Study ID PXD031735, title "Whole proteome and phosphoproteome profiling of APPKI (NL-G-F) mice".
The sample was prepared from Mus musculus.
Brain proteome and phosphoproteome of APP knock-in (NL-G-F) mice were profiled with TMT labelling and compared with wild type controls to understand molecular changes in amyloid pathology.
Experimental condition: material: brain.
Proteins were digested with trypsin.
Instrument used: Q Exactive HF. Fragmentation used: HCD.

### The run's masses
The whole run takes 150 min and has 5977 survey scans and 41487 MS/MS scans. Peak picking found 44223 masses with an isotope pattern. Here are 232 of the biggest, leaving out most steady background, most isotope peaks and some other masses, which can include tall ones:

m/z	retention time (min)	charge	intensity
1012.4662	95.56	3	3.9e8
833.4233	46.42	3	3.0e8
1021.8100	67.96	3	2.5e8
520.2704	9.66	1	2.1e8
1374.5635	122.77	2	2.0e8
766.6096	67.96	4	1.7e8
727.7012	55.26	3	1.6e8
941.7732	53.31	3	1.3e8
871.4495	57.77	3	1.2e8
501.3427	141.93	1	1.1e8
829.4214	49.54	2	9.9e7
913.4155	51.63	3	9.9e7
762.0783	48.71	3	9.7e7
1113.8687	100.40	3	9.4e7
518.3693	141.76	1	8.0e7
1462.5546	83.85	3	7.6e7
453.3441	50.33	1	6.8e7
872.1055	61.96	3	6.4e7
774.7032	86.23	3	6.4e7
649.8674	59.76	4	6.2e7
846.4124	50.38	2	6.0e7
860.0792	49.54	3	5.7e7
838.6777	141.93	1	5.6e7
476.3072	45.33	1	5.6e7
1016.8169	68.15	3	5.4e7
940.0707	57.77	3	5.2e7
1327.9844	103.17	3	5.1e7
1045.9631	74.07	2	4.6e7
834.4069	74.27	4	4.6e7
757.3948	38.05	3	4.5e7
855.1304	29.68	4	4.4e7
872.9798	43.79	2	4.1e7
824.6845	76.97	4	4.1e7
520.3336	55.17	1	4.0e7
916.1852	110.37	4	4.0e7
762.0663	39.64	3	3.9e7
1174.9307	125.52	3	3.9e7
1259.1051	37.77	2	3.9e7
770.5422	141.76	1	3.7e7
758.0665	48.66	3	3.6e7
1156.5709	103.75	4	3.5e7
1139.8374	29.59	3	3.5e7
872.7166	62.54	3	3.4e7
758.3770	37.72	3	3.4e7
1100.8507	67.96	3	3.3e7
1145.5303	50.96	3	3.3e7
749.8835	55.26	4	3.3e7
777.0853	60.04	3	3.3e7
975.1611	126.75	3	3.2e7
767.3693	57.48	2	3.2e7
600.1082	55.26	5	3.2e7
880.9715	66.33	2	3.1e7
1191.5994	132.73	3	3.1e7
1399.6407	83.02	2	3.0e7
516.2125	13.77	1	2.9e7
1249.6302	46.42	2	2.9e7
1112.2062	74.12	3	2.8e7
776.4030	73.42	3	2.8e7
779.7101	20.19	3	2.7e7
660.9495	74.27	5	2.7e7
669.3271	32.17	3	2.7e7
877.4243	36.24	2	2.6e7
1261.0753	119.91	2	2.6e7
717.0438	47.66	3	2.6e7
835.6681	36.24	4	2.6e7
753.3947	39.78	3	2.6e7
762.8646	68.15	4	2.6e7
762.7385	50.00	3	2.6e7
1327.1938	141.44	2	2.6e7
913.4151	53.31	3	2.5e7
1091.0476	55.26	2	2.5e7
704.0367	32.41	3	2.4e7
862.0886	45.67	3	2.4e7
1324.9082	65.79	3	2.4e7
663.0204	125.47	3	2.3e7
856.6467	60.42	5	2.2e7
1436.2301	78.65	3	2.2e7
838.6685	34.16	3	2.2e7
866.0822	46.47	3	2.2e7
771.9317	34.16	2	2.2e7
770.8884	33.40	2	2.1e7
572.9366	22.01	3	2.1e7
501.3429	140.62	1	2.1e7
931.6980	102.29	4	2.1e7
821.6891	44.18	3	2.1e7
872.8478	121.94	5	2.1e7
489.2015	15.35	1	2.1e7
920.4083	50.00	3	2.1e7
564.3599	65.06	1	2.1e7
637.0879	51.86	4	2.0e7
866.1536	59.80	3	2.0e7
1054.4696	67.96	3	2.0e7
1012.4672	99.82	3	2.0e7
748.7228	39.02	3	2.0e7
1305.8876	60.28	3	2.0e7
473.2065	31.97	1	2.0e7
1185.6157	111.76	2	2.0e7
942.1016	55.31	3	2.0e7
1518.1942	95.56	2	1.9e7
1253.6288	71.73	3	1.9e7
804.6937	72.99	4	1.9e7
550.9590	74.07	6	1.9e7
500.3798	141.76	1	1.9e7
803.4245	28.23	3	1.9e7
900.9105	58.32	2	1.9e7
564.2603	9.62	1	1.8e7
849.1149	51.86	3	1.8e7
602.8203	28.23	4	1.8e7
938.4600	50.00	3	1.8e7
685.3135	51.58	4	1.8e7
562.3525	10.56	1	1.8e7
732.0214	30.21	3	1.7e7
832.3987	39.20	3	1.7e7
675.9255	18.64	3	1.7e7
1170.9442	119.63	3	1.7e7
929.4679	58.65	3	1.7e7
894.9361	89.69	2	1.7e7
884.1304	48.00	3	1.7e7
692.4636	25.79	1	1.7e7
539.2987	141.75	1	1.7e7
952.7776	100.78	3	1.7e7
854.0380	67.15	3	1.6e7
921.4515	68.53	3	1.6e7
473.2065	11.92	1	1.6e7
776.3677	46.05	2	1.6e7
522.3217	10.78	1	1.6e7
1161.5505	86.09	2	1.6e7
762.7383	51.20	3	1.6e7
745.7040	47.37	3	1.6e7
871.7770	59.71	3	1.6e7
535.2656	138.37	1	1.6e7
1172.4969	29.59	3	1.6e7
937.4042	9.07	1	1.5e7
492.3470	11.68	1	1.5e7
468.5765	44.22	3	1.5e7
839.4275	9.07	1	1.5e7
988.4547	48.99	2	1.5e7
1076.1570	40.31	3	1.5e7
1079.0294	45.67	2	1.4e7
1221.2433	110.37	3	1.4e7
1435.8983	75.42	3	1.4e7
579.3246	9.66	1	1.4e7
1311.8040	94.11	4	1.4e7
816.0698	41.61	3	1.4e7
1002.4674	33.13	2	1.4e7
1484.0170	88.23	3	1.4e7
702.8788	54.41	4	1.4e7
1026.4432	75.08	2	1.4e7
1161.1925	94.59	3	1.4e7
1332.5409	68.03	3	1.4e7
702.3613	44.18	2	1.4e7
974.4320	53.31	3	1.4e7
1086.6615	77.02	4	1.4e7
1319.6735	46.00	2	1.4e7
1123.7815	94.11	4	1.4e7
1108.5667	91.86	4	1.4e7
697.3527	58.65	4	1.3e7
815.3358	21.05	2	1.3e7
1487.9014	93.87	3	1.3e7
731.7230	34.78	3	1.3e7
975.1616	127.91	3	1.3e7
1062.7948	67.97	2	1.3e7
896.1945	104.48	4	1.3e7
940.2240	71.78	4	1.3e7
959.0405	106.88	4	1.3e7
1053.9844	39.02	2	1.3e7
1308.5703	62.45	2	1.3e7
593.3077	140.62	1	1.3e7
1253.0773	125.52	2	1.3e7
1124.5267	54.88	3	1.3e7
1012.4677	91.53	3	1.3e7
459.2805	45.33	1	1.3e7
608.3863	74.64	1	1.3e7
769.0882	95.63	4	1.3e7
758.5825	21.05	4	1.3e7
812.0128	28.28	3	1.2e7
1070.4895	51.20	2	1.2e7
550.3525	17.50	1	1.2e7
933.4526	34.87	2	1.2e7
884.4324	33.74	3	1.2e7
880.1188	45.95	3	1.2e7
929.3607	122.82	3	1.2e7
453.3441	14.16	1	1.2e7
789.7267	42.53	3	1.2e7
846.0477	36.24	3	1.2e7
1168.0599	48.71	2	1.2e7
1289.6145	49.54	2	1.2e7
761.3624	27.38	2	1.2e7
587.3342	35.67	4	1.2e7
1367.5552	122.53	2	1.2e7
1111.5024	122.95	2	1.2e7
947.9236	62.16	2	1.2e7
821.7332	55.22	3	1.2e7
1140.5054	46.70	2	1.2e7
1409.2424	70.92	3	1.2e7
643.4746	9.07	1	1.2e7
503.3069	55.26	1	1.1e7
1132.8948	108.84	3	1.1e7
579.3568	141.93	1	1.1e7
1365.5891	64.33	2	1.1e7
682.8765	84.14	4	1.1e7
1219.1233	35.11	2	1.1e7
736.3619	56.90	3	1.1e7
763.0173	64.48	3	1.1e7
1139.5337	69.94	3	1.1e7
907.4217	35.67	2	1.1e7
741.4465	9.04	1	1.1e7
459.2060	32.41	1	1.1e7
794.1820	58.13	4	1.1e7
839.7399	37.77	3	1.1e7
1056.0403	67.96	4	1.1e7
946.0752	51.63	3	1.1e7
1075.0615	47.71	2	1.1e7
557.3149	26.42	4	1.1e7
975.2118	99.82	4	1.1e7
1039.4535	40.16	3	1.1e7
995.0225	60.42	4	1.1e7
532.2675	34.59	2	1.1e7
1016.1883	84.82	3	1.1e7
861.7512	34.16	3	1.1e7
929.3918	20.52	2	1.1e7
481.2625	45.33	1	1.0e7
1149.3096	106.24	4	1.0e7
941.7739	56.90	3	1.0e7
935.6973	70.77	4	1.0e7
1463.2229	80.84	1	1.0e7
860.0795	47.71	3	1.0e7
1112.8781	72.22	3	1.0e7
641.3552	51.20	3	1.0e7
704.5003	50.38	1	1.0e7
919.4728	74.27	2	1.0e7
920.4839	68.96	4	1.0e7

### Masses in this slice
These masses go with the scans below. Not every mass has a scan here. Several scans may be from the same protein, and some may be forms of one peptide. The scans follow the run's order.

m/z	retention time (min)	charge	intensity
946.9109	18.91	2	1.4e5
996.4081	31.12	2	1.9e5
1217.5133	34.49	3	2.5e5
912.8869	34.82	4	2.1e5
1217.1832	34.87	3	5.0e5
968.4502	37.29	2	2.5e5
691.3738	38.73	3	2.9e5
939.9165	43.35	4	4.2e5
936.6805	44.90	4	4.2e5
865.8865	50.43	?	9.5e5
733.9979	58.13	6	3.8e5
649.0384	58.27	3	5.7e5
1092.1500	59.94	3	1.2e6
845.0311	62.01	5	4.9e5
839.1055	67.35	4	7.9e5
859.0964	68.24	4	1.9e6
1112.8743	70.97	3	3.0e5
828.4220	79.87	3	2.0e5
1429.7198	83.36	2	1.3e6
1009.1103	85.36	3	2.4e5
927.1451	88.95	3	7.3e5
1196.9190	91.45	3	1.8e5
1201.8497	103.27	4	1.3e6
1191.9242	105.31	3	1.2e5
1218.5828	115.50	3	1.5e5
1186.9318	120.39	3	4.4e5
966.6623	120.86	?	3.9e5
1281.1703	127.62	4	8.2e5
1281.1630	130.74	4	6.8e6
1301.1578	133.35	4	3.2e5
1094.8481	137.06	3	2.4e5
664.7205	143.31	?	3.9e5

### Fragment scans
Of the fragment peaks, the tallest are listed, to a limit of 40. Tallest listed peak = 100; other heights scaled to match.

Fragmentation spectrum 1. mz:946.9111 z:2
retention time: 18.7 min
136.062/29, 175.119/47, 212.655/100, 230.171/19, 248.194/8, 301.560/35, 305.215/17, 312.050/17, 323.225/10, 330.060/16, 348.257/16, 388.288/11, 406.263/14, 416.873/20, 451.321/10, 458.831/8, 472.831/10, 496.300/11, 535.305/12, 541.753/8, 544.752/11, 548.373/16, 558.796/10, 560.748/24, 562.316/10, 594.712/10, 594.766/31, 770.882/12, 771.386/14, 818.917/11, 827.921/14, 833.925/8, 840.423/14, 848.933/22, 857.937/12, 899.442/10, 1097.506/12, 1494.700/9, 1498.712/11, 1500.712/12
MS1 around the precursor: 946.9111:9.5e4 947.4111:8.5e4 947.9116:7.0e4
Possible peptides: {"(+304.21)-TESGYGS(+79.97)ESS(+79.97)LRR": "35%", "(+304.21)-TESGYGSES(+79.97)S(+79.97)LRR": "30%", "(+304.21)-TESGYGS(+79.97)ES(+79.97)SLRR": "15%", "other": "20%"}
The peaks do not settle the modification site.
Annotation for the first candidate: y1+ +R 175.119; b1+ +(+304.21)-T 406.263; b2+ +E 535.305; b6+ 899.442; b8-H3PO4+ 1097.506; whole tag 305.215

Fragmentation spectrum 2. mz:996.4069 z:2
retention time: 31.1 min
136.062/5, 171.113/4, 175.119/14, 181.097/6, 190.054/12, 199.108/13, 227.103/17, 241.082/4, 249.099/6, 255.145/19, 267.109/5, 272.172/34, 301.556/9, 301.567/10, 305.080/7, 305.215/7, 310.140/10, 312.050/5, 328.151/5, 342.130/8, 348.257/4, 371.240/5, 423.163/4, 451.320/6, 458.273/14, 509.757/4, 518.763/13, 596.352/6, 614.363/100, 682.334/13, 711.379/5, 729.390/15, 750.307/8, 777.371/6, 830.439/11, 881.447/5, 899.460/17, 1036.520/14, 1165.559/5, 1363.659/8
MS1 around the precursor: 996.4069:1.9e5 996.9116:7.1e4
Possible peptides: {"(+42.01)-M(+15.99)DPEPTEHS(+79.97)TDGVSVPR": "95%"}
Annotation: y1+ +R 175.119; y2+ +P 272.172; y3+ +V 371.240; y4+ +S 458.273; y6+ +GV 614.363; y7+ +D 729.390; y8+ +T 830.439; b1+ +(+42.01)-M(+15.99) 190.054; b2+ +D 305.080; y2-NH3+ 255.145; y6-H2O+ 596.352; y7-H2O+ 711.379; y9-H3PO4+ 899.460; y10-H3PO4+ 1036.520; y10-H3PO4++ 518.763; y11-H3PO4+ 1165.559; y13-H3PO4+ 1363.659; y13-H3PO4++ 682.334; b2-CH4SO+ 241.082; int. PT-CO 171.113; int. PT-H2O 181.097; int. PT 199.108; int. PE 227.103; int. EH-H2O 249.099; int. EH 267.109; int. EPT-H2O 310.140; int. EPT 328.151; int. DPE 342.130

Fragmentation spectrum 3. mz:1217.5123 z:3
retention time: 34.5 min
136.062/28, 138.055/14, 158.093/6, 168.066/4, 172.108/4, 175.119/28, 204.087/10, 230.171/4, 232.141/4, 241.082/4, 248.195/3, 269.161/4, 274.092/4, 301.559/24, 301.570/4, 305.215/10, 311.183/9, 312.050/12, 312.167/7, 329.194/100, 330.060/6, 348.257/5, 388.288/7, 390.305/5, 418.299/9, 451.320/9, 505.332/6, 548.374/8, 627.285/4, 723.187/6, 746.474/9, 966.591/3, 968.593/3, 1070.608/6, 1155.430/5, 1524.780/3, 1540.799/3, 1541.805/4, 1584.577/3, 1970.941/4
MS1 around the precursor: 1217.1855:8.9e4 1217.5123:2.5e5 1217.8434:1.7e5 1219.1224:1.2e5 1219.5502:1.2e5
Possible peptides: {"(+304.21)-LSLQHTQQNADGQEDGESERNS(+79.97)DGS(+79.97)GDPGR isolated at M+2": "35%", "(+304.21)-LSLQHTQQNADGQEDGES(+79.97)ERNSDGS(+79.97)GDPGR isolated at M+2": "25%", "(+304.21)-LSLQHTQQNADGQEDGES(+79.97)ERNS(+79.97)DGSGDPGR isolated at M+2": "10%", "(+304.21)-LSLQHT(+79.97)QQNADGQEDGESERNSDGS(+79.97)GDPGR isolated at M+2": "5%", "other": "25%"}
The peaks do not settle the modification site.
Annotation for the first candidate: y1+ +R 175.119; y2+ +G 232.141; y3+ +P 329.194; b1+ +(+304.21)-L 418.299; b2+ +S 505.332; b4+ +LQ 746.474; b11+ 1540.799; y1-NH3+ 158.093; y3-H2O+ 311.183; y3-NH3+ 312.167; y7-H3PO4+ 627.285; a1+ 390.305; whole tag 305.215; b11+ isotope 1541.805

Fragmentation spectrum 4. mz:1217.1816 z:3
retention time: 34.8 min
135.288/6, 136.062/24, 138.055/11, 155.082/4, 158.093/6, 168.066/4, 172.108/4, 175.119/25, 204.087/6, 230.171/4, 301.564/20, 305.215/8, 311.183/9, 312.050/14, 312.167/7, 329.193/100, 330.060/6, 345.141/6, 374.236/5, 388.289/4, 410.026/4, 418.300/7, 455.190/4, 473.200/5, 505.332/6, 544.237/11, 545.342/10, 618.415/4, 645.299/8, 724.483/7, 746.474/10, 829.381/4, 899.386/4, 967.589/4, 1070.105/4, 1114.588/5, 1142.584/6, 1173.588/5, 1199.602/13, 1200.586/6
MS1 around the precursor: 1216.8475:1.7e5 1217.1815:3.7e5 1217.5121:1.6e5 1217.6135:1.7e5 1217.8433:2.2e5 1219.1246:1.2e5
Possible peptides: {"(+304.21)-LSLQHT(+79.97)QQNADGQEDGES(+79.97)ERNSDGSGDPGR isolated at M+1": "25%", "(+304.21)-LSLQHT(+79.97)QQNADGQEDGESERNS(+79.97)DGSGDPGR isolated at M+1": "25%", "(+304.21)-LSLQHTQQNADGQEDGES(+79.97)ERNS(+79.97)DGSGDPGR isolated at M+1": "10%", "other": "40%"}
The peaks do not settle the modification site.
Annotation for the first candidate: y1+ +R 175.119; y3+ +PG 329.193; y7+ 645.299; b1+ +(+304.21)-L 418.300; b2+ +S 505.332; b3+ +L 618.415; b4+ +Q 746.474; y1-NH3+ 158.093; y3-H2O+ 311.183; y3-NH3+ 312.167; int. PG 155.082; whole tag 305.215

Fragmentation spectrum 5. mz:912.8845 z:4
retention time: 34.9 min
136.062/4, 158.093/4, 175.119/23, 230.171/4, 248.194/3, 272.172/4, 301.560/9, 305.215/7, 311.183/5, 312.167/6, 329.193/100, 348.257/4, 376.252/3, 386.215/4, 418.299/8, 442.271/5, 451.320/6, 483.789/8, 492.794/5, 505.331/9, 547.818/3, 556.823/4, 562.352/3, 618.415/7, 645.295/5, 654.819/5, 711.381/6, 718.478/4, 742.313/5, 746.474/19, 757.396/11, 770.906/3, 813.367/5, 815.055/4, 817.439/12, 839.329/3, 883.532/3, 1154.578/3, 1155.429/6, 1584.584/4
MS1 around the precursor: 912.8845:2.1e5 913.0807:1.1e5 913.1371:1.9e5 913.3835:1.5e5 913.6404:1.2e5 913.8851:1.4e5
Possible peptides: {"(+304.21)-LSLQHTQQNADGQEDGES(+79.97)ERNS(+79.97)DGSGDPGR": "55%", "(+304.21)-LSLQHT(+79.97)QQNADGQEDGESERNS(+79.97)DGSGDPGR": "10%", "(+304.21)-LSLQHTQQNADGQEDGESERNS(+79.97)DGS(+79.97)GDPGR": "10%", "(+304.21)-LSLQHT(+79.97)QQNADGQEDGES(+79.97)ERNSDGSGDPGR": "10%", "other": "15%"}
The peaks do not settle the modification site.
Annotation for the first candidate: y1+ +R 175.119; y3+ +PG 329.193; y7+ 645.295; b1+ +(+304.21)-L 418.299; b2+ +S 505.331; b3+ +L 618.415; b4+ +Q 746.474; b5+ +H 883.532; b5++ 442.271; b6++ +T 492.794; b7++ +Q 556.823; b11++ 770.906; y1-NH3+ 158.093; y3-H2O+ 311.183; y3-NH3+ 312.167; y8-H2O+ 742.313; b6-H2O++ 483.789; b7-H2O++ 547.818; a4+ 718.478; whole tag 305.215

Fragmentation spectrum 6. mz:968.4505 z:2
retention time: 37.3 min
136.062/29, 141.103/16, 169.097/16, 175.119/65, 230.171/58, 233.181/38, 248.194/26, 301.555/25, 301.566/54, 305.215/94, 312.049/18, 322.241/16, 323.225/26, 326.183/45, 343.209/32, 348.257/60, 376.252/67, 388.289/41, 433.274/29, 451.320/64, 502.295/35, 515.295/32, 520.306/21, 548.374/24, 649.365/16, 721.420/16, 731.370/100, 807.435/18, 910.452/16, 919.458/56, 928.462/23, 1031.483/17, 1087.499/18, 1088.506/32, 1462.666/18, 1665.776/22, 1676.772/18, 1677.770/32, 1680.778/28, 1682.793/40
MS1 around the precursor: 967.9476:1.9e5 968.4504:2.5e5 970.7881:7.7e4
Possible peptides: {"(+304.21)-AGSFT(+79.97)GPSDSETAPAR isolated at M+1": "55%", "(+304.21)-AGS(+79.97)FTGPSDSETAPAR isolated at M+1": "40%"}
The peaks do not settle the modification site.
Annotation for the first candidate: y1+ +R 175.119; y3+ +PA 343.209; y5+ +TA 515.295; y7+ +SE 731.370; y11+ 1087.499; b1+ +(+304.21)-A 376.252; b2+ +G 433.274; b3+ +S 520.306; y3-NH3+ 326.183; b3-H2O+ 502.295; b4-H2O+ 649.365; b6-H3PO4+ 807.435; a1+ 348.257; whole tag 305.215; y11+ isotope 1088.506

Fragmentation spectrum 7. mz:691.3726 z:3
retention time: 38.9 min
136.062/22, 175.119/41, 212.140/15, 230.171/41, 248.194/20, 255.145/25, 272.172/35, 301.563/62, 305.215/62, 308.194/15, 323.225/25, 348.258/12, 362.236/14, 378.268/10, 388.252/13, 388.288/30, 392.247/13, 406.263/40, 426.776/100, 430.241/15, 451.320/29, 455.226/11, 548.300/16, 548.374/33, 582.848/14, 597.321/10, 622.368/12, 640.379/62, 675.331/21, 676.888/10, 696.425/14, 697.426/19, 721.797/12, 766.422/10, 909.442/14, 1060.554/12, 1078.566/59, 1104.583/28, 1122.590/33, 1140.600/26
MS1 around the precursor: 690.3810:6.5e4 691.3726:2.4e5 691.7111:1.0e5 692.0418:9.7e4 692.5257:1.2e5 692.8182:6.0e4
Possible peptides: {"(+304.21)-K(+304.21)DPSQTS(+79.97)PLGTPR": "90%", "(+304.21)-K(+304.21)DPSQT(+79.97)SPLGTPR": "5%"}
The peaks do not settle the modification site.
Annotation for the first candidate: y1+ +R 175.119; y2+ +P 272.172; y4+ +GT 430.241; y6+ +PL 640.379; b2++ +(+304.21)-K(+304.21)D 426.776; b5++ +PSQ 582.848; y2-NH3+ 255.145; y6-H2O+ 622.368; y11-H3PO4+ 1122.590; whole tag 305.215

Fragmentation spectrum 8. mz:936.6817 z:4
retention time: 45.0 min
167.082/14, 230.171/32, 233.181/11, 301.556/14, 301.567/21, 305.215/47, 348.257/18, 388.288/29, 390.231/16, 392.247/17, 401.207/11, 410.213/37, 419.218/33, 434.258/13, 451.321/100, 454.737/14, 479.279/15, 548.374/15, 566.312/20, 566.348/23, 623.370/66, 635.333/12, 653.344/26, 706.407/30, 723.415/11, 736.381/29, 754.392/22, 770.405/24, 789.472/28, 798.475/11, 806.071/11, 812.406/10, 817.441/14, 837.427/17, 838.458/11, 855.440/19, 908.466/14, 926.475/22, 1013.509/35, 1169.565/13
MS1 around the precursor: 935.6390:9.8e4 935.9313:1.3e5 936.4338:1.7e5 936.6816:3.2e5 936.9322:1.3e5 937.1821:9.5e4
Possible peptides: no peptide assigned

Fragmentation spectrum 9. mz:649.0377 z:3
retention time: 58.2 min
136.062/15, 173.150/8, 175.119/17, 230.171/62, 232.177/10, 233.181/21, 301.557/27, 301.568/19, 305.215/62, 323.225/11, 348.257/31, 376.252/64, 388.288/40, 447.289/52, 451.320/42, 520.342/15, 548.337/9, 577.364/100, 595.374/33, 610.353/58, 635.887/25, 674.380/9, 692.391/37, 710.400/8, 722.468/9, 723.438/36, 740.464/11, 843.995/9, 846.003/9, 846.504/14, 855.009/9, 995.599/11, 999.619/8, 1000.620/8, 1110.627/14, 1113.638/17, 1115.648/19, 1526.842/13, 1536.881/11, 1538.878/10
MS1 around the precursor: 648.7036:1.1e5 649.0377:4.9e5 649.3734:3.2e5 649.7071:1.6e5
Possible peptides: {"(+304.21)-AAYLK(+304.21)DGS(+79.97)K(+304.21)": "99%"}
Annotation: y1+ +K(+304.21) 451.320; b1+ +(+304.21)-A 376.252; b2+ +A 447.289; b3+ +Y 610.353; b4+ +L 723.438; b6++ +K(+304.21)D 635.887; y2-H3PO4+ 520.342; y3-H3PO4+ 577.364; y4-H3PO4+ 692.391; a1+ 348.257; int. K(+304.21)D 548.337; whole tag 305.215

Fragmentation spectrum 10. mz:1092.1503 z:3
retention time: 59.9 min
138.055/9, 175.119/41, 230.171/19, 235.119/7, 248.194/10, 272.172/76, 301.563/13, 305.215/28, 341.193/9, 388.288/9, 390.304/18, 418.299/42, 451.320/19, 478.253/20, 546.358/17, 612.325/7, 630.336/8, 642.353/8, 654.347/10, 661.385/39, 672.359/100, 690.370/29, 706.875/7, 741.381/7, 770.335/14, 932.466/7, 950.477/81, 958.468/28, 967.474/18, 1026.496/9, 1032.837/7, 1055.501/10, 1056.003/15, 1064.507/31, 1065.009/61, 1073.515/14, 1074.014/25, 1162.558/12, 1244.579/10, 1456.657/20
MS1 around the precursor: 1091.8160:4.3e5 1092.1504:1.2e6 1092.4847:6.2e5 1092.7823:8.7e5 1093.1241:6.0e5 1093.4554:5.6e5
Possible peptides: {"(+304.21)-LQDSSDPDTGSEEEVSSRLS(+79.97)PPHS(+79.97)PR isolated at M+1": "70%", "(+304.21)-LQDSSDPDTGS(+79.97)EEEVSSRLSPPHS(+79.97)PR isolated at M+1": "5%", "(+304.21)-LQDSSDPDTGSEEEVSS(+79.97)RLSPPHS(+79.97)PR isolated at M+1": "5%", "other": "20%"}
The peaks do not settle the modification site.
Annotation for the first candidate: y1+ +R 175.119; y2+ +P 272.172; y6+ 770.335; b1+ +(+304.21)-L 418.299; b2+ +Q 546.358; b3+ +D 661.385; b6+ +SSD 950.477; b8+ +PD 1162.558; y3-H3PO4+ 341.193; y4-H3PO4+ 478.253; y6-H3PO4+ 672.359; b6-H2O+ 932.466; a1+ 390.304; int. PH 235.119; whole tag 305.215

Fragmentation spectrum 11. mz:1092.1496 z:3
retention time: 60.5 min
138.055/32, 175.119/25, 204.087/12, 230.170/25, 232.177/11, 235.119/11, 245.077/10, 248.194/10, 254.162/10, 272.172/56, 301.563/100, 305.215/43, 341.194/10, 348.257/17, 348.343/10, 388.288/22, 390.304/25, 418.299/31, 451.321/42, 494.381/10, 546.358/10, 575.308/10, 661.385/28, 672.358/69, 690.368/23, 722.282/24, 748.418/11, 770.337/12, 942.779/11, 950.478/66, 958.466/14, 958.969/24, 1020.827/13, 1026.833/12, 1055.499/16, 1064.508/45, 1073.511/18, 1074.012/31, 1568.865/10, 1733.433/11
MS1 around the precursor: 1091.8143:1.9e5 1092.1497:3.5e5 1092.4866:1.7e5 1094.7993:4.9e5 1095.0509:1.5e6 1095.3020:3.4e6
Possible peptides: {"(+304.21)-LQDSSDPDTGSEEEVSSRLS(+79.97)PPHS(+79.97)PR isolated at M+1": "50%", "(+304.21)-LQDSSDPDT(+79.97)GSEEEVSSRLSPPHS(+79.97)PR isolated at M+1": "10%", "(+304.21)-LQDSS(+79.97)DPDTGSEEEVSSRLSPPHS(+79.97)PR isolated at M+1": "5%", "(+304.21)-LQDSSDPDTGS(+79.97)EEEVSSRLSPPHS(+79.97)PR isolated at M+1": "5%", "other": "30%"}
The peaks do not settle the modification site.
Annotation for the first candidate: y1+ +R 175.119; y2+ +P 272.172; y6+ 770.337; b1+ +(+304.21)-L 418.299; b2+ +Q 546.358; b3+ +D 661.385; b4+ +S 748.418; b6+ +SD 950.478; y2-H2O+ 254.162; y3-H3PO4+ 341.194; y5-H3PO4+ 575.308; y6-H3PO4+ 672.358; a1+ 390.304; whole tag 305.215

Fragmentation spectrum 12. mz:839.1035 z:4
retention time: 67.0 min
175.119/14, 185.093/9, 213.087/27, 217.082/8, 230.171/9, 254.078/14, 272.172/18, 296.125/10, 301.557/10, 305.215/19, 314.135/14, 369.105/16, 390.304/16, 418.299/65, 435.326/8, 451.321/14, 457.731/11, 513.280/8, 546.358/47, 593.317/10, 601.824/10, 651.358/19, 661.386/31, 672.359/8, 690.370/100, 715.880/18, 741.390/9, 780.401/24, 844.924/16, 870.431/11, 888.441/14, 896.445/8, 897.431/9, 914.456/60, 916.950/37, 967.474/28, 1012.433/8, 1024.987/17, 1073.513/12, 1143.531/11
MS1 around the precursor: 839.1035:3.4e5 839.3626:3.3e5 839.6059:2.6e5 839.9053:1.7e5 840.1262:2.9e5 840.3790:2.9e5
Possible peptides: {"(+304.21)-LQDS(+79.97)S(+79.97)DPDTGSEEEVSSRLS(+79.97)PPHSPR": "75%", "(+304.21)-LQDS(+79.97)S(+79.97)DPDTGSEEEVS(+79.97)SRLSPPHSPR": "10%", "(+304.21)-LQDS(+79.97)S(+79.97)DPDTGSEEEVSS(+79.97)RLSPPHSPR": "10%"}
The peaks do not settle the modification site.
Annotation for the first candidate: y1+ +R 175.119; y2+ +P 272.172; y5+ +PHS 593.317; y6+ +P 690.370; b1+ +(+304.21)-L 418.299; b2+ +Q 546.358; b3+ +D 661.386; y6-H2O+ 672.359; y11-H3PO4++ 601.824; y12-H3PO4++ 651.358; y13-H3PO4++ 715.880; y14-H3PO4++ 780.401; y15-H3PO4++ 844.924; y16-H3PO4++ 888.441; y17-H3PO4++ 916.950; y18-H3PO4++ 967.474; y19-H3PO4++ 1024.987; y20-H3PO4++ 1073.513; b6-H3PO4+ 1012.433; a1+ 390.304; int. SP 185.093; int. DP 213.087; int. DT 217.082; int. PDT-H2O 296.125; int. PDT 314.135; whole tag 305.215

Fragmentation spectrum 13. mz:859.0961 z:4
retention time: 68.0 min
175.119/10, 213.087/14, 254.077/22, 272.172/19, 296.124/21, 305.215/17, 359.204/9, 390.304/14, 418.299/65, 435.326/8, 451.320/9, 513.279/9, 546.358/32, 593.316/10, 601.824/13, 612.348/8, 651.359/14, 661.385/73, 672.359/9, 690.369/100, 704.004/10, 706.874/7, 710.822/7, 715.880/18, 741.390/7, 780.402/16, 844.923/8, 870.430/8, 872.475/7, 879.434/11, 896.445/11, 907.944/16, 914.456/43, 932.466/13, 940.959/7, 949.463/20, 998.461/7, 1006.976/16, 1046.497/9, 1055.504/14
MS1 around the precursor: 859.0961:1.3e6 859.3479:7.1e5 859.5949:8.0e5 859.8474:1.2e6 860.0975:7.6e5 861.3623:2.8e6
Possible peptides: {"(+304.21)-LQDSS(+79.97)DPDT(+79.97)GS(+79.97)EEEVSSRLS(+79.97)PPHSPR": "45%", "(+304.21)-LQDS(+79.97)SDPDT(+79.97)GS(+79.97)EEEVSSRLS(+79.97)PPHSPR": "40%"}
The peaks do not settle the modification site.
Annotation for the first candidate: y1+ +R 175.119; y2+ +P 272.172; y3+ +S 359.204; y5+ +PH 593.316; y6+ +P 690.369; b1+ +(+304.21)-L 418.299; b2+ +Q 546.358; b3+ +D 661.385; y6-H2O+ 672.359; y8-H3PO4+ 872.475; y11-H3PO4++ 601.824; y12-H3PO4++ 651.359; y13-H3PO4++ 715.880; y14-H3PO4++ 780.402; y15-H3PO4++ 844.923; b6-H3PO4+ 932.466; a1+ 390.304; int. DP 213.087; whole tag 305.215

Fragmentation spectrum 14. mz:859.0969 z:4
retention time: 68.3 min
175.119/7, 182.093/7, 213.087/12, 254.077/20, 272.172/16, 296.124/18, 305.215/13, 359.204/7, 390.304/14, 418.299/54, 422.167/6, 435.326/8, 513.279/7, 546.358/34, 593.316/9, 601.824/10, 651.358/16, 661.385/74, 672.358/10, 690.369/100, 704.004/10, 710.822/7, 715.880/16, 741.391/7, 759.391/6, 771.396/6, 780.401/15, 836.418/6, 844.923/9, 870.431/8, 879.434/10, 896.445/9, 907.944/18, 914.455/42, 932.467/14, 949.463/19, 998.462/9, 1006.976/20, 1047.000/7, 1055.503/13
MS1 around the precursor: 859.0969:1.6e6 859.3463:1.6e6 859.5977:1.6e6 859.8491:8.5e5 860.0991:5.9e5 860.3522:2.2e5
Possible peptides: {"(+304.21)-LQDSS(+79.97)DPDT(+79.97)GS(+79.97)EEEVSSRLS(+79.97)PPHSPR": "45%", "(+304.21)-LQDS(+79.97)SDPDT(+79.97)GS(+79.97)EEEVSSRLS(+79.97)PPHSPR": "40%"}
The peaks do not settle the modification site.
Annotation for the first candidate: y1+ +R 175.119; y2+ +P 272.172; y3+ +S 359.204; y5+ +PH 593.316; y6+ +P 690.369; b1+ +(+304.21)-L 418.299; b2+ +Q 546.358; b3+ +D 661.385; y6-H2O+ 672.358; y7-H3PO4+ 759.391; y11-H3PO4++ 601.824; y12-H3PO4++ 651.358; y13-H3PO4++ 715.880; y14-H3PO4++ 780.401; y15-H3PO4++ 844.923; b6-H3PO4+ 932.467; a1+ 390.304; int. DP 213.087; whole tag 305.215

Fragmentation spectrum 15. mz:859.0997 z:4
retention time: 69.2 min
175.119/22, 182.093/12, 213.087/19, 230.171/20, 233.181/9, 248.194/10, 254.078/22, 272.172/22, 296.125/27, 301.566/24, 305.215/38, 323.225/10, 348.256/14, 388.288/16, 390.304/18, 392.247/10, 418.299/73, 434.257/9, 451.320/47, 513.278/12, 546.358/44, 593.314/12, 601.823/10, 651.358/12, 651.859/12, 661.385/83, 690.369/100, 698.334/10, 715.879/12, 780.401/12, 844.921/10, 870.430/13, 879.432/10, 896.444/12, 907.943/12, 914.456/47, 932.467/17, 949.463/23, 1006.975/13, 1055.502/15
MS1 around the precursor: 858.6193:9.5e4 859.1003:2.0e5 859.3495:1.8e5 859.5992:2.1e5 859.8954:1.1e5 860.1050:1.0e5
Possible peptides: {"(+304.21)-LQDS(+79.97)SDPDT(+79.97)GS(+79.97)EEEVSSRLS(+79.97)PPHSPR": "35%", "(+304.21)-LQDSS(+79.97)DPDT(+79.97)GS(+79.97)EEEVSSRLS(+79.97)PPHSPR": "30%", "(+304.21)-LQDS(+79.97)SDPDT(+79.97)GS(+79.97)EEEVS(+79.97)SRLSPPHSPR": "5%", "(+304.21)-LQDS(+79.97)SDPDT(+79.97)GS(+79.97)EEEVSS(+79.97)RLSPPHSPR": "5%", "other": "25%"}
The peaks do not settle the modification site.
Annotation for the first candidate: y1+ +R 175.119; y2+ +P 272.172; y5+ +PHS 593.314; y6+ +P 690.369; b1+ +(+304.21)-L 418.299; b2+ +Q 546.358; b3+ +D 661.385; y11-H3PO4++ 601.823; y12-H3PO4++ 651.358; y13-H3PO4++ 715.879; y14-H3PO4++ 780.401; y15-H3PO4++ 844.921; b6-H3PO4+ 932.467; a1+ 390.304; int. DP 213.087; whole tag 305.215; y12-H3PO4++ isotope 651.859

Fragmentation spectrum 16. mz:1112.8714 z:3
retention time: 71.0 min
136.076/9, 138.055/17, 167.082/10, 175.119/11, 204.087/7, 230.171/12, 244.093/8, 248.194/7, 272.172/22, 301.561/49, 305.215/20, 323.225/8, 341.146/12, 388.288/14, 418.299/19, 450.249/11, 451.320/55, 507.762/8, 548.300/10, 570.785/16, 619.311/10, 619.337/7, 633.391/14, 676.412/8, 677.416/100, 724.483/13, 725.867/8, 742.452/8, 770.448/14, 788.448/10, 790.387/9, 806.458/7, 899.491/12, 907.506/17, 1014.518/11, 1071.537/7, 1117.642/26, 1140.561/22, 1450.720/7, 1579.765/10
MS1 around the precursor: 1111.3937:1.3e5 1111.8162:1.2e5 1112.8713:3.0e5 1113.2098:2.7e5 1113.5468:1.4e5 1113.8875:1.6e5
Possible peptides: {"(+304.21)-ITNHEDGS(+79.97)PVNEPNETTPLTEPEK(+304.21)": "90%"}
Annotation: y1+ +K(+304.21) 451.320; y3+ +PE 677.416; y4+ +E 806.458; y5+ +T 907.506; y7+ +PL 1117.642; b1+ +(+304.21)-I 418.299; b3+ +TN 633.391; b4+ +H 770.448; b5+ +E 899.491; b5++ 450.249; b6+ +D 1014.518; b6++ 507.762; b7+ +G 1071.537; y4-H2O+ 788.448; b8-H3PO4+ 1140.561; b8-H3PO4++ 570.785; b9-H3PO4++ 619.311; b11-H3PO4+ 1450.720; b11-H3PO4++ 725.867; b12-H3PO4+ 1579.765; b12-H3PO4++ 790.387; a4+ 742.452; int. NE 244.093; int. NEP 341.146; whole tag 305.215

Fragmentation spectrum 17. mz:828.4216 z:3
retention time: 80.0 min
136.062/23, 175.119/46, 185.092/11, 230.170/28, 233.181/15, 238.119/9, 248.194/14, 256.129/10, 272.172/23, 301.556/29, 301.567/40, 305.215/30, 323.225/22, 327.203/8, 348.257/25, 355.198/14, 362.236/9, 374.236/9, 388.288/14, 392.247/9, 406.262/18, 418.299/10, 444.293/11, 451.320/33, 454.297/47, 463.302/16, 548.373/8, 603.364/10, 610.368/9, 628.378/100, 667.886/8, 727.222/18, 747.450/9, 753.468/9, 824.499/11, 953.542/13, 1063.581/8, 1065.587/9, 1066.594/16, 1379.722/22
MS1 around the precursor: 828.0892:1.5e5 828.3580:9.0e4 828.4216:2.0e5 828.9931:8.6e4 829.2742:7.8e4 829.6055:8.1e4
Possible peptides: {"(+304.21)-TK(+304.21)S(+79.97)PAEEELT(+79.97)PSAVVR isolated at M+1": "55%", "other": "45%"}
Annotation: y1+ +R 175.119; y4+ +AVV 444.293; y6+ +PS 628.378; b1+ +(+304.21)-T 406.262; y6-H2O+ 610.368; y8-H3PO4+ 824.499; y9-H3PO4+ 953.542; y13-H3PO4+ 1379.722; b3-H3PO4++ 454.297; int. PSA-H2O 238.119; int. PSA 256.129; int. PSAV 355.198; whole tag 305.215

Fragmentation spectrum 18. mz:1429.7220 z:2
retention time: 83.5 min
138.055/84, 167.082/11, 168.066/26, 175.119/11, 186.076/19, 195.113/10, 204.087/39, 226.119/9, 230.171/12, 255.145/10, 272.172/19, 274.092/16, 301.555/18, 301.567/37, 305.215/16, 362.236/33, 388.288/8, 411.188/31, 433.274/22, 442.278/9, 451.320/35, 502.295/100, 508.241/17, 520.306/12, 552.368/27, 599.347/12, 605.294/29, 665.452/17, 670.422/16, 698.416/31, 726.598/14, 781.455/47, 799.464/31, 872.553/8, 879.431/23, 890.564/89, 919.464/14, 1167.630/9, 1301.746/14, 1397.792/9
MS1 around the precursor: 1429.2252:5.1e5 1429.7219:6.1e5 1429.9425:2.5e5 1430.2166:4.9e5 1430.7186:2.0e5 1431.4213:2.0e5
Possible peptides: {"(+304.21)-GAS(+79.97)PVTPSTT(+79.97)PPPPTDPQLTK(+304.21) isolated at M+1": "55%", "(+304.21)-GAS(+79.97)PVTPS(+79.97)TTPPPPTDPQLTK(+304.21) isolated at M+1": "15%", "(+304.21)-GAS(+79.97)PVTPST(+79.97)TPPPPTDPQLTK(+304.21) isolated at M+1": "15%", "(+304.21)-GAS(+79.97)PVT(+79.97)PSTTPPPPTDPQLTK(+304.21) isolated at M+1": "5%"}
The peaks do not settle the modification site.
Annotation for the first candidate: y1+ +K(+304.21) 451.320; y2+ +T 552.368; y3+ +L 665.452; y5+ +PQ 890.564; y10+ 1397.792; b1+ +(+304.21)-G 362.236; b2+ +A 433.274; y5-H2O+ 872.553; b3-H3PO4+ 502.295; b4-H3PO4+ 599.347; b5-H3PO4+ 698.416; b6-H3PO4+ 799.464; b6-H2O+ 879.431; int. PP 195.113; int. PQ 226.119; int. PPTD 411.188; int. PPPTD 508.241; int. PPPPTD 605.294; whole tag 305.215

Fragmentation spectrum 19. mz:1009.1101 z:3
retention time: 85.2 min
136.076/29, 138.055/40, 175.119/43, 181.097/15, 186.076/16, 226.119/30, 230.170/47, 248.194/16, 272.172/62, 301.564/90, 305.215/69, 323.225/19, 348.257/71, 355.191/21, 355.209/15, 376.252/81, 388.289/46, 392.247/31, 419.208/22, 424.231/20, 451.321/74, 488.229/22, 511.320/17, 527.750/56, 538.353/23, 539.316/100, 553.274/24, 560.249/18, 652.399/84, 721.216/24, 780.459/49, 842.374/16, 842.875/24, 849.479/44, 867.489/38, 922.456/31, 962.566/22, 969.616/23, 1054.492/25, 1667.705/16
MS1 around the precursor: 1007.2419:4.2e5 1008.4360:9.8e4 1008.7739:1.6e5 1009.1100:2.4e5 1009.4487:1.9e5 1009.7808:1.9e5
Possible peptides: {"(+304.21)-AYLQSIT(+79.97)PQGYSDSEERES(+79.97)M(+15.99)PR isolated at M+1": "45%", "(+304.21)-AYLQSITPQGYSDS(+79.97)EERES(+79.97)M(+15.99)PR isolated at M+1": "10%", "(+304.21)-AYLQSITPQGYS(+79.97)DSEERES(+79.97)M(+15.99)PR isolated at M+1": "10%", "(+304.21)-AYLQSITPQGY(+79.97)SDSEERES(+79.97)M(+15.99)PR isolated at M+1": "5%", "other": "30%"}
The peaks do not settle the modification site.
Annotation for the first candidate: y1+ +R 175.119; y2+ +P 272.172; y3+ +M(+15.99) 419.208; b1+ +(+304.21)-A 376.252; b2+ +Y 539.316; b3+ +L 652.399; b4+ +Q 780.459; b5+ +S 867.489; y3-CH4SO+ 355.209; y4-H3PO4+ 488.229; b5-H2O+ 849.479; b6-H2O+ 962.566; a1+ 348.257; a2+ 511.320; int. PQ 226.119; imm(Y) 136.076; whole tag 305.215

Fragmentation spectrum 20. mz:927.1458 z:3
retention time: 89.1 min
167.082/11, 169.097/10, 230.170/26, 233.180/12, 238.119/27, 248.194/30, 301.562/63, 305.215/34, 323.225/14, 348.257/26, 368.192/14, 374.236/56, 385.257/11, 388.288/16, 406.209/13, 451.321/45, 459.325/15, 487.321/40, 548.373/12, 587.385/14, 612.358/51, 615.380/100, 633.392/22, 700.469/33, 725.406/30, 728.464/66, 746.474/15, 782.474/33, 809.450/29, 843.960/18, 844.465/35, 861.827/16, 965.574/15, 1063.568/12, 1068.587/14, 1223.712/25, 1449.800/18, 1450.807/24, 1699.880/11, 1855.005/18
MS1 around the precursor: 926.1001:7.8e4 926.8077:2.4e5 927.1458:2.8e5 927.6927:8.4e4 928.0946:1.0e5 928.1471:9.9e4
Possible peptides: {"(+304.21)-S(+79.97)LQLPAS(+79.97)PAPEPSTRPAYK(+304.21) isolated at M+1": "99%"}
Annotation: y1+ +K(+304.21) 451.321; y4+ +PAY 782.474; y8+ 1223.712; y8++ 612.358; y10+ +PE 1449.800; y10++ 725.406; y12++ +PA 809.450; y13-H3PO4++ 843.960; y15-H3PO4+ 1855.005; b2-H3PO4+ 487.321; b3-H3PO4+ 615.380; b4-H3PO4+ 728.464; int. PA 169.097; whole tag 305.215; y13-H3PO4++ isotope 844.465; y10+ isotope 1450.807

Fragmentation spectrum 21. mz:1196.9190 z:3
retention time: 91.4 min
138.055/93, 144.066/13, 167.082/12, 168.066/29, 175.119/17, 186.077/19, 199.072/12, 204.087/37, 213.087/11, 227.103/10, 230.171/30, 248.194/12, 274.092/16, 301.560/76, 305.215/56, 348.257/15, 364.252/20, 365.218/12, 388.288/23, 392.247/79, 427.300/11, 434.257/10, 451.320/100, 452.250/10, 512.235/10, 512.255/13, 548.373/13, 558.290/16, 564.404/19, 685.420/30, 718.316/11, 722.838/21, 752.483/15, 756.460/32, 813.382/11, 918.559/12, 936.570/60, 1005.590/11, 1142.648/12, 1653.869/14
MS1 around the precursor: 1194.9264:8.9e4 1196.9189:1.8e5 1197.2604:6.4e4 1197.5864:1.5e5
Possible peptides: {"(+304.21)-SPPVAM(+15.99)ETASTGM(+15.99)AAVPDALDHS(+79.97)PSSTLK(+304.21)": "85%", "other": "15%"}
Annotation: y1+ +K(+304.21) 451.320; y2+ +L 564.404; y4+ +ST 752.483; y6+ +PS 936.570; b1+ +(+304.21)-S 392.247; b4+ +PPV 685.420; b5+ +A 756.460; y6-H2O+ 918.559; y7-H3PO4+ 1005.590; y8-H3PO4+ 1142.648; y13-H3PO4+ 1653.869; a1+ 364.252; int. PPVA 365.218; int. PDALD 512.235; int. PPVAM(+15.99) 512.255; whole tag 305.215

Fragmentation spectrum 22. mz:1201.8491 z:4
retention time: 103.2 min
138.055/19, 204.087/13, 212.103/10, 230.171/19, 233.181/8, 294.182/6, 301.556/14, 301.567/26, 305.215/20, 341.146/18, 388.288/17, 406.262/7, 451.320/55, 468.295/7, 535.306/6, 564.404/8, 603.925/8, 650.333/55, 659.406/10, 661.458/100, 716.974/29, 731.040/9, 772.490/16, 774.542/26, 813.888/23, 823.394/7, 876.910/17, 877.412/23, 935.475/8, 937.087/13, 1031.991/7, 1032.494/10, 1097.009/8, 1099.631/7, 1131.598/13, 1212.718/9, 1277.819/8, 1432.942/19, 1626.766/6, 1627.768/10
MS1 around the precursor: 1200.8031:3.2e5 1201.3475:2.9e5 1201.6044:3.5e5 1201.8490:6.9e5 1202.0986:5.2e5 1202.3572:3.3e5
Possible peptides: {"(+304.21)-TEDERIT(+79.97)NHEDGSPVNEPNETT(+79.97)PLTEPEK(+304.21)LPLK(+304.21) isolated at M+2": "40%", "(+304.21)-TEDERIT(+79.97)NHEDGS(+79.97)PVNEPNETTPLTEPEK(+304.21)LPLK(+304.21) isolated at M+2": "40%", "(+304.21)-TEDERIT(+79.97)NHEDGSPVNEPNET(+79.97)TPLTEPEK(+304.21)LPLK(+304.21) isolated at M+2": "5%", "other": "15%"}
The peaks do not settle the modification site.
Annotation for the first candidate: y1+ +K(+304.21) 451.320; y2+ +L 564.404; y3+ +P 661.458; y4+ +L 774.542; y5++ +K(+304.21) 603.925; y7+ +PE 1432.942; y7++ 716.974; y11++ 937.087; b1+ +(+304.21)-T 406.262; b2+ +E 535.306; b3+ +D 650.333; b5+ +ER 935.475; y8-H2O++ 772.490; b7-H3PO4+ 1131.598; b11-H3PO4+ 1626.766; b11-H3PO4++ 813.888; int. PN 212.103; int. NEP 341.146; int. PEK(+304.21) 659.406; whole tag 305.215; b11-H3PO4+ isotope 1627.768

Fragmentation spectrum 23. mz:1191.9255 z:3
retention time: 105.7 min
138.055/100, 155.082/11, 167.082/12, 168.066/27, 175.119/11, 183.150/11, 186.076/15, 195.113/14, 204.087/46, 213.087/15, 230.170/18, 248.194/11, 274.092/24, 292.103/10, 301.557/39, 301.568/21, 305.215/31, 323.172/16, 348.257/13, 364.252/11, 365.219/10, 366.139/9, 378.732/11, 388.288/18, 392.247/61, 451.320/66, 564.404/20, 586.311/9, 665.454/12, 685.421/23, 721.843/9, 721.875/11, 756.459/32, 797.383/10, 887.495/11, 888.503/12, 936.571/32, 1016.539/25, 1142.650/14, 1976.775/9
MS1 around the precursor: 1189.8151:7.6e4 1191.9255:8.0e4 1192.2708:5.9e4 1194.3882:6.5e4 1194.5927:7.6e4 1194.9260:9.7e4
Possible peptides: {"(+304.21)-SPPVAMETASTGM(+15.99)AAVPDALDHS(+79.97)PSSTLK(+304.21) isolated at M+1": "85%", "other": "15%"}
Annotation: y1+ +K(+304.21) 451.320; y2+ +L 564.404; y3+ +T 665.454; y6+ +PSS 936.571; b1+ +(+304.21)-S 392.247; b4+ +PPV 685.421; b5+ +A 756.459; b6+ +M 887.495; b7+ +E 1016.539; y8-H3PO4+ 1142.650; a1+ 364.252; int. PPVA 365.219; whole tag 305.215; b6+ isotope 888.503

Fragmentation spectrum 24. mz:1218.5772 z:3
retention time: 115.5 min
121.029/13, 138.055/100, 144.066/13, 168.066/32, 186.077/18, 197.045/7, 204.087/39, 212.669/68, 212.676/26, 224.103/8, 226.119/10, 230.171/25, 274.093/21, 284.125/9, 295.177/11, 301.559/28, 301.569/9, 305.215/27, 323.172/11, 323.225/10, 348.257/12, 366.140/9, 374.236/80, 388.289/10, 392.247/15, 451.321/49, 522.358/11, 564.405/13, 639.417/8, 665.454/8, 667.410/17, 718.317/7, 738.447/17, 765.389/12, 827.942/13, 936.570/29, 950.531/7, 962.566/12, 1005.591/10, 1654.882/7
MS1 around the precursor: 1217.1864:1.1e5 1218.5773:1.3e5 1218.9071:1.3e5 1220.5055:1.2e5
Possible peptides: {"(+304.21)-S(+79.97)PPVAM(+15.99)ETASTGMAAVPDALDHS(+79.97)PSSTLK(+304.21) isolated at M+1": "85%", "other": "15%"}
Annotation: y1+ +K(+304.21) 451.321; y2+ +L 564.405; y3+ +T 665.454; y6+ +PSS 936.570; b4+ 765.389; y7-H3PO4+ 1005.591; b4-H3PO4+ 667.410; b5-H3PO4+ 738.447; whole tag 305.215

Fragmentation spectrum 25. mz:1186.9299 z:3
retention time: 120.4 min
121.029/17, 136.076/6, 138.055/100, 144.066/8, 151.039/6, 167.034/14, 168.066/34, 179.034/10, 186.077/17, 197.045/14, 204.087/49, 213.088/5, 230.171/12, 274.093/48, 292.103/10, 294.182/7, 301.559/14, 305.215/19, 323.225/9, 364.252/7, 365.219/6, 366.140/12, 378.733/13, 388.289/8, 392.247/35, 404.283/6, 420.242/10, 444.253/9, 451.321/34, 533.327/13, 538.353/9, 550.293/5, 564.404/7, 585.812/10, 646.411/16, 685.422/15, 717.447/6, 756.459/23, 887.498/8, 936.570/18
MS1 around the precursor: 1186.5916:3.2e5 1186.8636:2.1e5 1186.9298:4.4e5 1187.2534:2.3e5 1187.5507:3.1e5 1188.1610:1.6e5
Possible peptides: {"(+304.21)-SPPVAMET(+79.97)ASTGMAAVPDALDHSPSSTLK(+304.21) isolated at M+2": "55%", "(+304.21)-SPPVAMETASTGMAAVPDALDHS(+79.97)PSSTLK(+304.21) isolated at M+2": "30%", "other": "15%"}
The peaks do not settle the modification site.
Annotation for the first candidate: y1+ +K(+304.21) 451.321; y2+ +L 564.404; y6+ 936.570; b1+ +(+304.21)-S 392.247; b4+ +PPV 685.422; b5+ +A 756.459; b6+ +M 887.498; a1+ 364.252; int. PPV 294.182; int. PPVA 365.219; whole tag 305.215

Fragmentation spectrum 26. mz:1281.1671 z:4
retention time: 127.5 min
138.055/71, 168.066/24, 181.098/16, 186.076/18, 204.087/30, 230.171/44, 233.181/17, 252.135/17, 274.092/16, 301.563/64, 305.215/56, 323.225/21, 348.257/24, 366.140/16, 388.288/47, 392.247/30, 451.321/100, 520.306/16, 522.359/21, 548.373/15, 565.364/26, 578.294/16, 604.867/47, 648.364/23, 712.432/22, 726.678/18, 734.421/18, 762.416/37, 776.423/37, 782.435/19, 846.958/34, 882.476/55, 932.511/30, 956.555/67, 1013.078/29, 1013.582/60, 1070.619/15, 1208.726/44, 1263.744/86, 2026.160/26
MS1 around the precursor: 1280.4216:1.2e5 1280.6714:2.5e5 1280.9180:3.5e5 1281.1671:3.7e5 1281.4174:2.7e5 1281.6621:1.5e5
Possible peptides: {"(+304.21)-SQQQK(+304.21)PEEEAVSSSQS(+79.97)PTATEIPGPLGSGLM(+15.99)PPLPFFNK(+304.21) isolated at M+2": "40%", "(+304.21)-SQQQK(+304.21)PEEEAVSS(+79.97)SQSPTATEIPGPLGSGLM(+15.99)PPLPFFNK(+304.21) isolated at M+2": "10%", "(+304.21)-SQQQK(+304.21)PEEEAVSSS(+79.97)QSPTATEIPGPLGSGLM(+15.99)PPLPFFNK(+304.21) isolated at M+2": "10%", "(+304.21)-SQQQK(+304.21)PEEEAVSSSQSPTATEIPGPLGS(+79.97)GLM(+15.99)PPLPFFNK(+304.21) isolated at M+2": "10%", "other": "30%"}
The peaks do not settle the modification site.
Annotation for the first candidate: y1+ +K(+304.21) 451.321; y2+ +N 565.364; y3+ +F 712.432; y5+ +PF 956.555; y8+ +PPL 1263.744; b1+ +(+304.21)-S 392.247; b2+ +Q 520.306; b3+ +Q 648.364; b4+ +Q 776.423; b5+ +K(+304.21) 1208.726; b5++ 604.867; b8++ +PEE 782.435; b9++ +E 846.958; b10++ +A 882.476; int. PGP 252.135; whole tag 305.215

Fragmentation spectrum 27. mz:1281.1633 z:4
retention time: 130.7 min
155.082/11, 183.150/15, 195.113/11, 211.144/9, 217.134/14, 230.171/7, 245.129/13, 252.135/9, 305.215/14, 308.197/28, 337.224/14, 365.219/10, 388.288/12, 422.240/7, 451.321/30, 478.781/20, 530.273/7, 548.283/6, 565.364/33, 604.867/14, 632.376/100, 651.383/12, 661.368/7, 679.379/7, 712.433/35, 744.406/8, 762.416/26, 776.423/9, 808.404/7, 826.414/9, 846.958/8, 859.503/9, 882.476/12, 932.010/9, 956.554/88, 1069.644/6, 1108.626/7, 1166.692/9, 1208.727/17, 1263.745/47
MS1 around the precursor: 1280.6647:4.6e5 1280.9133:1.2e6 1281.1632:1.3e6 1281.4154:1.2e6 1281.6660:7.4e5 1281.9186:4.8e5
Possible peptides: {"(+304.21)-SQQQK(+304.21)PEEEAVSSSQS(+79.97)PTATEIPGPLGSGLM(+15.99)PPLPFFNK(+304.21) isolated at M+2": "40%", "(+304.21)-SQQQK(+304.21)PEEEAVSSSQSPTATEIPGPLGS(+79.97)GLM(+15.99)PPLPFFNK(+304.21) isolated at M+2": "10%", "(+304.21)-SQQQK(+304.21)PEEEAVSSS(+79.97)QSPTATEIPGPLGSGLM(+15.99)PPLPFFNK(+304.21) isolated at M+2": "10%", "(+304.21)-SQQQK(+304.21)PEEEAVSS(+79.97)SQSPTATEIPGPLGSGLM(+15.99)PPLPFFNK(+304.21) isolated at M+2": "10%", "other": "30%"}
The peaks do not settle the modification site.
Annotation for the first candidate: y1+ +K(+304.21) 451.321; y2+ +N 565.364; y3+ +F 712.433; y4+ +F 859.503; y5+ +P 956.554; y5++ 478.781; y6+ +L 1069.644; y7+ +P 1166.692; y8+ +P 1263.745; y8++ 632.376; b4+ 776.423; b5+ +K(+304.21) 1208.727; b5++ 604.867; b9++ 846.958; b10++ +A 882.476; b11++ +V 932.010; int. PG 155.082; int. IP-CO 183.150; int. PP 195.113; int. IP 211.144; int. PF-CO 217.134; int. PF 245.129; int. PGP 252.135; int. PPL 308.197; int. IPGP 365.219; int. PGPLG 422.240; whole tag 305.215

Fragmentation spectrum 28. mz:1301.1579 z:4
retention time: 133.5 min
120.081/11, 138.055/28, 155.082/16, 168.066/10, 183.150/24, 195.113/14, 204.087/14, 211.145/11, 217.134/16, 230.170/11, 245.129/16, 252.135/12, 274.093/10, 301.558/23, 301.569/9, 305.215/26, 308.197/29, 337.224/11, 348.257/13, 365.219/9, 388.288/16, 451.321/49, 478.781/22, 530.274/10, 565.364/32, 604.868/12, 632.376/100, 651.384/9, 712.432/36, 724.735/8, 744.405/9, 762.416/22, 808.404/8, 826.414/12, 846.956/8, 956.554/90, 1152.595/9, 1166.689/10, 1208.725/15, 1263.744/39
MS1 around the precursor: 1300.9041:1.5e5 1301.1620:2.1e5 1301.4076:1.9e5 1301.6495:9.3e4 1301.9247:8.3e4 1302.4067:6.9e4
Possible peptides: {"(+304.21)-SQQQK(+304.21)PEEEAVSSSQS(+79.97)PTATEIPGPLGS(+79.97)GLM(+15.99)PPLPFFNK(+304.21) isolated at M+2": "5%", "(+304.21)-SQQQK(+304.21)PEEEAVS(+79.97)SSQS(+79.97)PTATEIPGPLGSGLM(+15.99)PPLPFFNK(+304.21) isolated at M+2": "5%", "(+304.21)-SQQQK(+304.21)PEEEAVSS(+79.97)SQS(+79.97)PTATEIPGPLGSGLM(+15.99)PPLPFFNK(+304.21) isolated at M+2": "5%", "(+304.21)-SQQQK(+304.21)PEEEAVSSS(+79.97)QS(+79.97)PTATEIPGPLGSGLM(+15.99)PPLPFFNK(+304.21) isolated at M+2": "5%", "other": "80%"}
The peaks do not settle the modification site.
Annotation for the first candidate: y1+ +K(+304.21) 451.321; y2+ +N 565.364; y3+ +F 712.432; y5+ +PF 956.554; y5++ 478.781; y7+ +PL 1166.689; y8+ +P 1263.744; y8++ 632.376; b5+ 1208.725; b5++ 604.868; b9++ 846.956; int. PG 155.082; int. IP-CO 183.150; int. PP 195.113; int. IP 211.145; int. PF-CO 217.134; int. PF 245.129; int. PGP 252.135; int. PPL 308.197; int. IPGP 365.219; imm(F) 120.081; whole tag 305.215

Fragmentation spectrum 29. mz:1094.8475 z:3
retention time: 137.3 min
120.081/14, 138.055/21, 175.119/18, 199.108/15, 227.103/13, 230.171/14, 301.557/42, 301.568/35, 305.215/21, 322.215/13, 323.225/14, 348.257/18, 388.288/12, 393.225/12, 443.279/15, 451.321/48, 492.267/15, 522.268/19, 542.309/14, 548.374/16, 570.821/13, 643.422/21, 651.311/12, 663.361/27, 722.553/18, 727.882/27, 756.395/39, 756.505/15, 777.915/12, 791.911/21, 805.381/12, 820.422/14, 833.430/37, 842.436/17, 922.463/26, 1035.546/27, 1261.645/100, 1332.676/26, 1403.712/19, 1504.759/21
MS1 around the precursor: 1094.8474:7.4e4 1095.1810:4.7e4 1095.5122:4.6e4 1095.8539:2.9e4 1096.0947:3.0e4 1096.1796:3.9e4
Possible peptides: {"(+304.21)-RLS(+79.97)LES(+79.97)EGANEGATAAPELSALEEAFR": "95%"}
Annotation: y1+ +R 175.119; y3+ +AF 393.225; y4+ +E 522.268; y5+ +E 651.311; y8+ +SAL 922.463; y9+ +L 1035.546; y11+ +PE 1261.645; y12+ +A 1332.676; y13+ +A 1403.712; y14+ +T 1504.759; b5++ 492.267; b3-H3PO4+ 643.422; b3-H3PO4++ 322.215; b4-H3PO4+ 756.505; b5-H3PO4++ 443.279; b12-H3PO4++ 805.381; int. PE-CO 199.108; int. PE 227.103; imm(F) 120.081; whole tag 305.215

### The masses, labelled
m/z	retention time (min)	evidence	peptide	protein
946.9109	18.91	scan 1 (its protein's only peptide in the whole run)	(+304.21)-TESGYGS(+79.97)ESS(+79.97)LRR (only a guess)	Cert1, if the peptide is right (rests on one peptide)
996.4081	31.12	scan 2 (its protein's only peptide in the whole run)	(+42.01)-M(+15.99)DPEPTEHS(+79.97)TDGVSVPR	Slc3a2 (rests on one peptide)
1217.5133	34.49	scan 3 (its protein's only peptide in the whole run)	(+304.21)-LSLQHTQQNADGQEDGESERNS(+79.97)DGS(+79.97)GDPGR isolated at M+2 (only a guess)	Nos1ap, if the peptide is right (rests on one peptide)
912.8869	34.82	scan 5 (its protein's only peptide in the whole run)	(+304.21)-LSLQHTQQNADGQEDGES(+79.97)ERNS(+79.97)DGSGDPGR (site uncertain)	Nos1ap (rests on one peptide)
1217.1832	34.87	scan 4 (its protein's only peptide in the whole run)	(+304.21)-LSLQHT(+79.97)QQNADGQEDGES(+79.97)ERNSDGSGDPGR isolated at M+1 (only a guess)	Nos1ap, if the peptide is right (rests on one peptide)
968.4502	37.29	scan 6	(+304.21)-AGSFT(+79.97)GPSDSETAPAR isolated at M+1 (site uncertain)	Cep170b
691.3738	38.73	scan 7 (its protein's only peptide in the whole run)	(+304.21)-K(+304.21)DPSQTS(+79.97)PLGTPR (site uncertain)	Plekha6 (rests on one peptide)
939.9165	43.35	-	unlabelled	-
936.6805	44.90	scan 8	unlabelled	-
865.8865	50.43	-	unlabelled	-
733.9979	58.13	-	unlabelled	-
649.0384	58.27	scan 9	(+304.21)-AAYLK(+304.21)DGS(+79.97)K(+304.21)	Ncam2
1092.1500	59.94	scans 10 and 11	(+304.21)-LQDSSDPDTGSEEEVSSRLS(+79.97)PPHS(+79.97)PR isolated at M+1 (uncertain)	Arhgef2, if the peptide is right
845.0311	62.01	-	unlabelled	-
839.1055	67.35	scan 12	(+304.21)-LQDS(+79.97)S(+79.97)DPDTGSEEEVSSRLS(+79.97)PPHSPR (site uncertain)	Arhgef2
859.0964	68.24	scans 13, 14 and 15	(+304.21)-LQDSS(+79.97)DPDT(+79.97)GS(+79.97)EEEVSSRLS(+79.97)PPHSPR (site uncertain)	Arhgef2
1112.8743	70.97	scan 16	(+304.21)-ITNHEDGS(+79.97)PVNEPNETTPLTEPEK(+304.21)	Ncam2
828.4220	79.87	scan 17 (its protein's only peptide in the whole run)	(+304.21)-TK(+304.21)S(+79.97)PAEEELT(+79.97)PSAVVR isolated at M+1 (uncertain)	Plekha6, if the peptide is right (rests on one peptide)
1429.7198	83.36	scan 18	(+304.21)-GAS(+79.97)PVTPSTT(+79.97)PPPPTDPQLTK(+304.21) isolated at M+1 (site uncertain)	Cep170b
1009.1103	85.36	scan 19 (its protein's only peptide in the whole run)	(+304.21)-AYLQSIT(+79.97)PQGYSDSEERES(+79.97)M(+15.99)PR isolated at M+1 (only a guess)	Zeb2, if the peptide is right (rests on one peptide)
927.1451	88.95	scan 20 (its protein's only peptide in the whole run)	(+304.21)-S(+79.97)LQLPAS(+79.97)PAPEPSTRPAYK(+304.21) isolated at M+1	Plekha6 (rests on one peptide)
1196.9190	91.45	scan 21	(+304.21)-SPPVAM(+15.99)ETASTGM(+15.99)AAVPDALDHS(+79.97)PSSTLK(+304.21)	Rtn1
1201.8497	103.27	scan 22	(+304.21)-TEDERIT(+79.97)NHEDGSPVNEPNETT(+79.97)PLTEPEK(+304.21)LPLK(+304.21) isolated at M+2 (site uncertain)	Ncam2
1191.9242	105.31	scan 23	(+304.21)-SPPVAMETASTGM(+15.99)AAVPDALDHS(+79.97)PSSTLK(+304.21) isolated at M+1	Rtn1
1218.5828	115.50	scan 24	(+304.21)-S(+79.97)PPVAM(+15.99)ETASTGMAAVPDALDHS(+79.97)PSSTLK(+304.21) isolated at M+1	Rtn1
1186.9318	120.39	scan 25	(+304.21)-SPPVAMET(+79.97)ASTGMAAVPDALDHSPSSTLK(+304.21) isolated at M+2 (site uncertain)	Rtn1
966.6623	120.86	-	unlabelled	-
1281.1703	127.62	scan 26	(+304.21)-SQQQK(+304.21)PEEEAVSSSQS(+79.97)PTATEIPGPLGSGLM(+15.99)PPLPFFNK(+304.21) isolated at M+2 (only a guess)	Rtn1, if the peptide is right
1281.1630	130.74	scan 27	(+304.21)-SQQQK(+304.21)PEEEAVSSSQS(+79.97)PTATEIPGPLGSGLM(+15.99)PPLPFFNK(+304.21) isolated at M+2 (only a guess)	Rtn1, if the peptide is right
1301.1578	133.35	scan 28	(+304.21)-SQQQK(+304.21)PEEEAVSSSQS(+79.97)PTATEIPGPLGS(+79.97)GLM(+15.99)PPLPFFNK(+304.21) isolated at M+2 (only a guess)	Rtn1, if the peptide is right
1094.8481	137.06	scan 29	(+304.21)-RLS(+79.97)LES(+79.97)EGANEGATAAPELSALEEAFR	Tppp
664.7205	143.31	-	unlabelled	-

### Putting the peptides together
- Scans 6 and 18: 2 peptides of Centrosomal protein of 170 kDa protein B (Cep170b, Q80U49). These scans cover residues 532-552 and 1164-1179 of its 1574 residues.
- Scans 7 and 20: 2 peptides of Pleckstrin homology domain-containing family A member 6 (Plekha6, Q7TQG1). These scans cover residues 858-870 and 967-985 of its 1173 residues. Scan 17 may belong here too.
- Scans 9, 16 and 22: 3 peptides of Neural cell adhesion molecule 2 (Ncam2, O35136). These scans cover residues 758-766 and 774-806 of its 837 residues.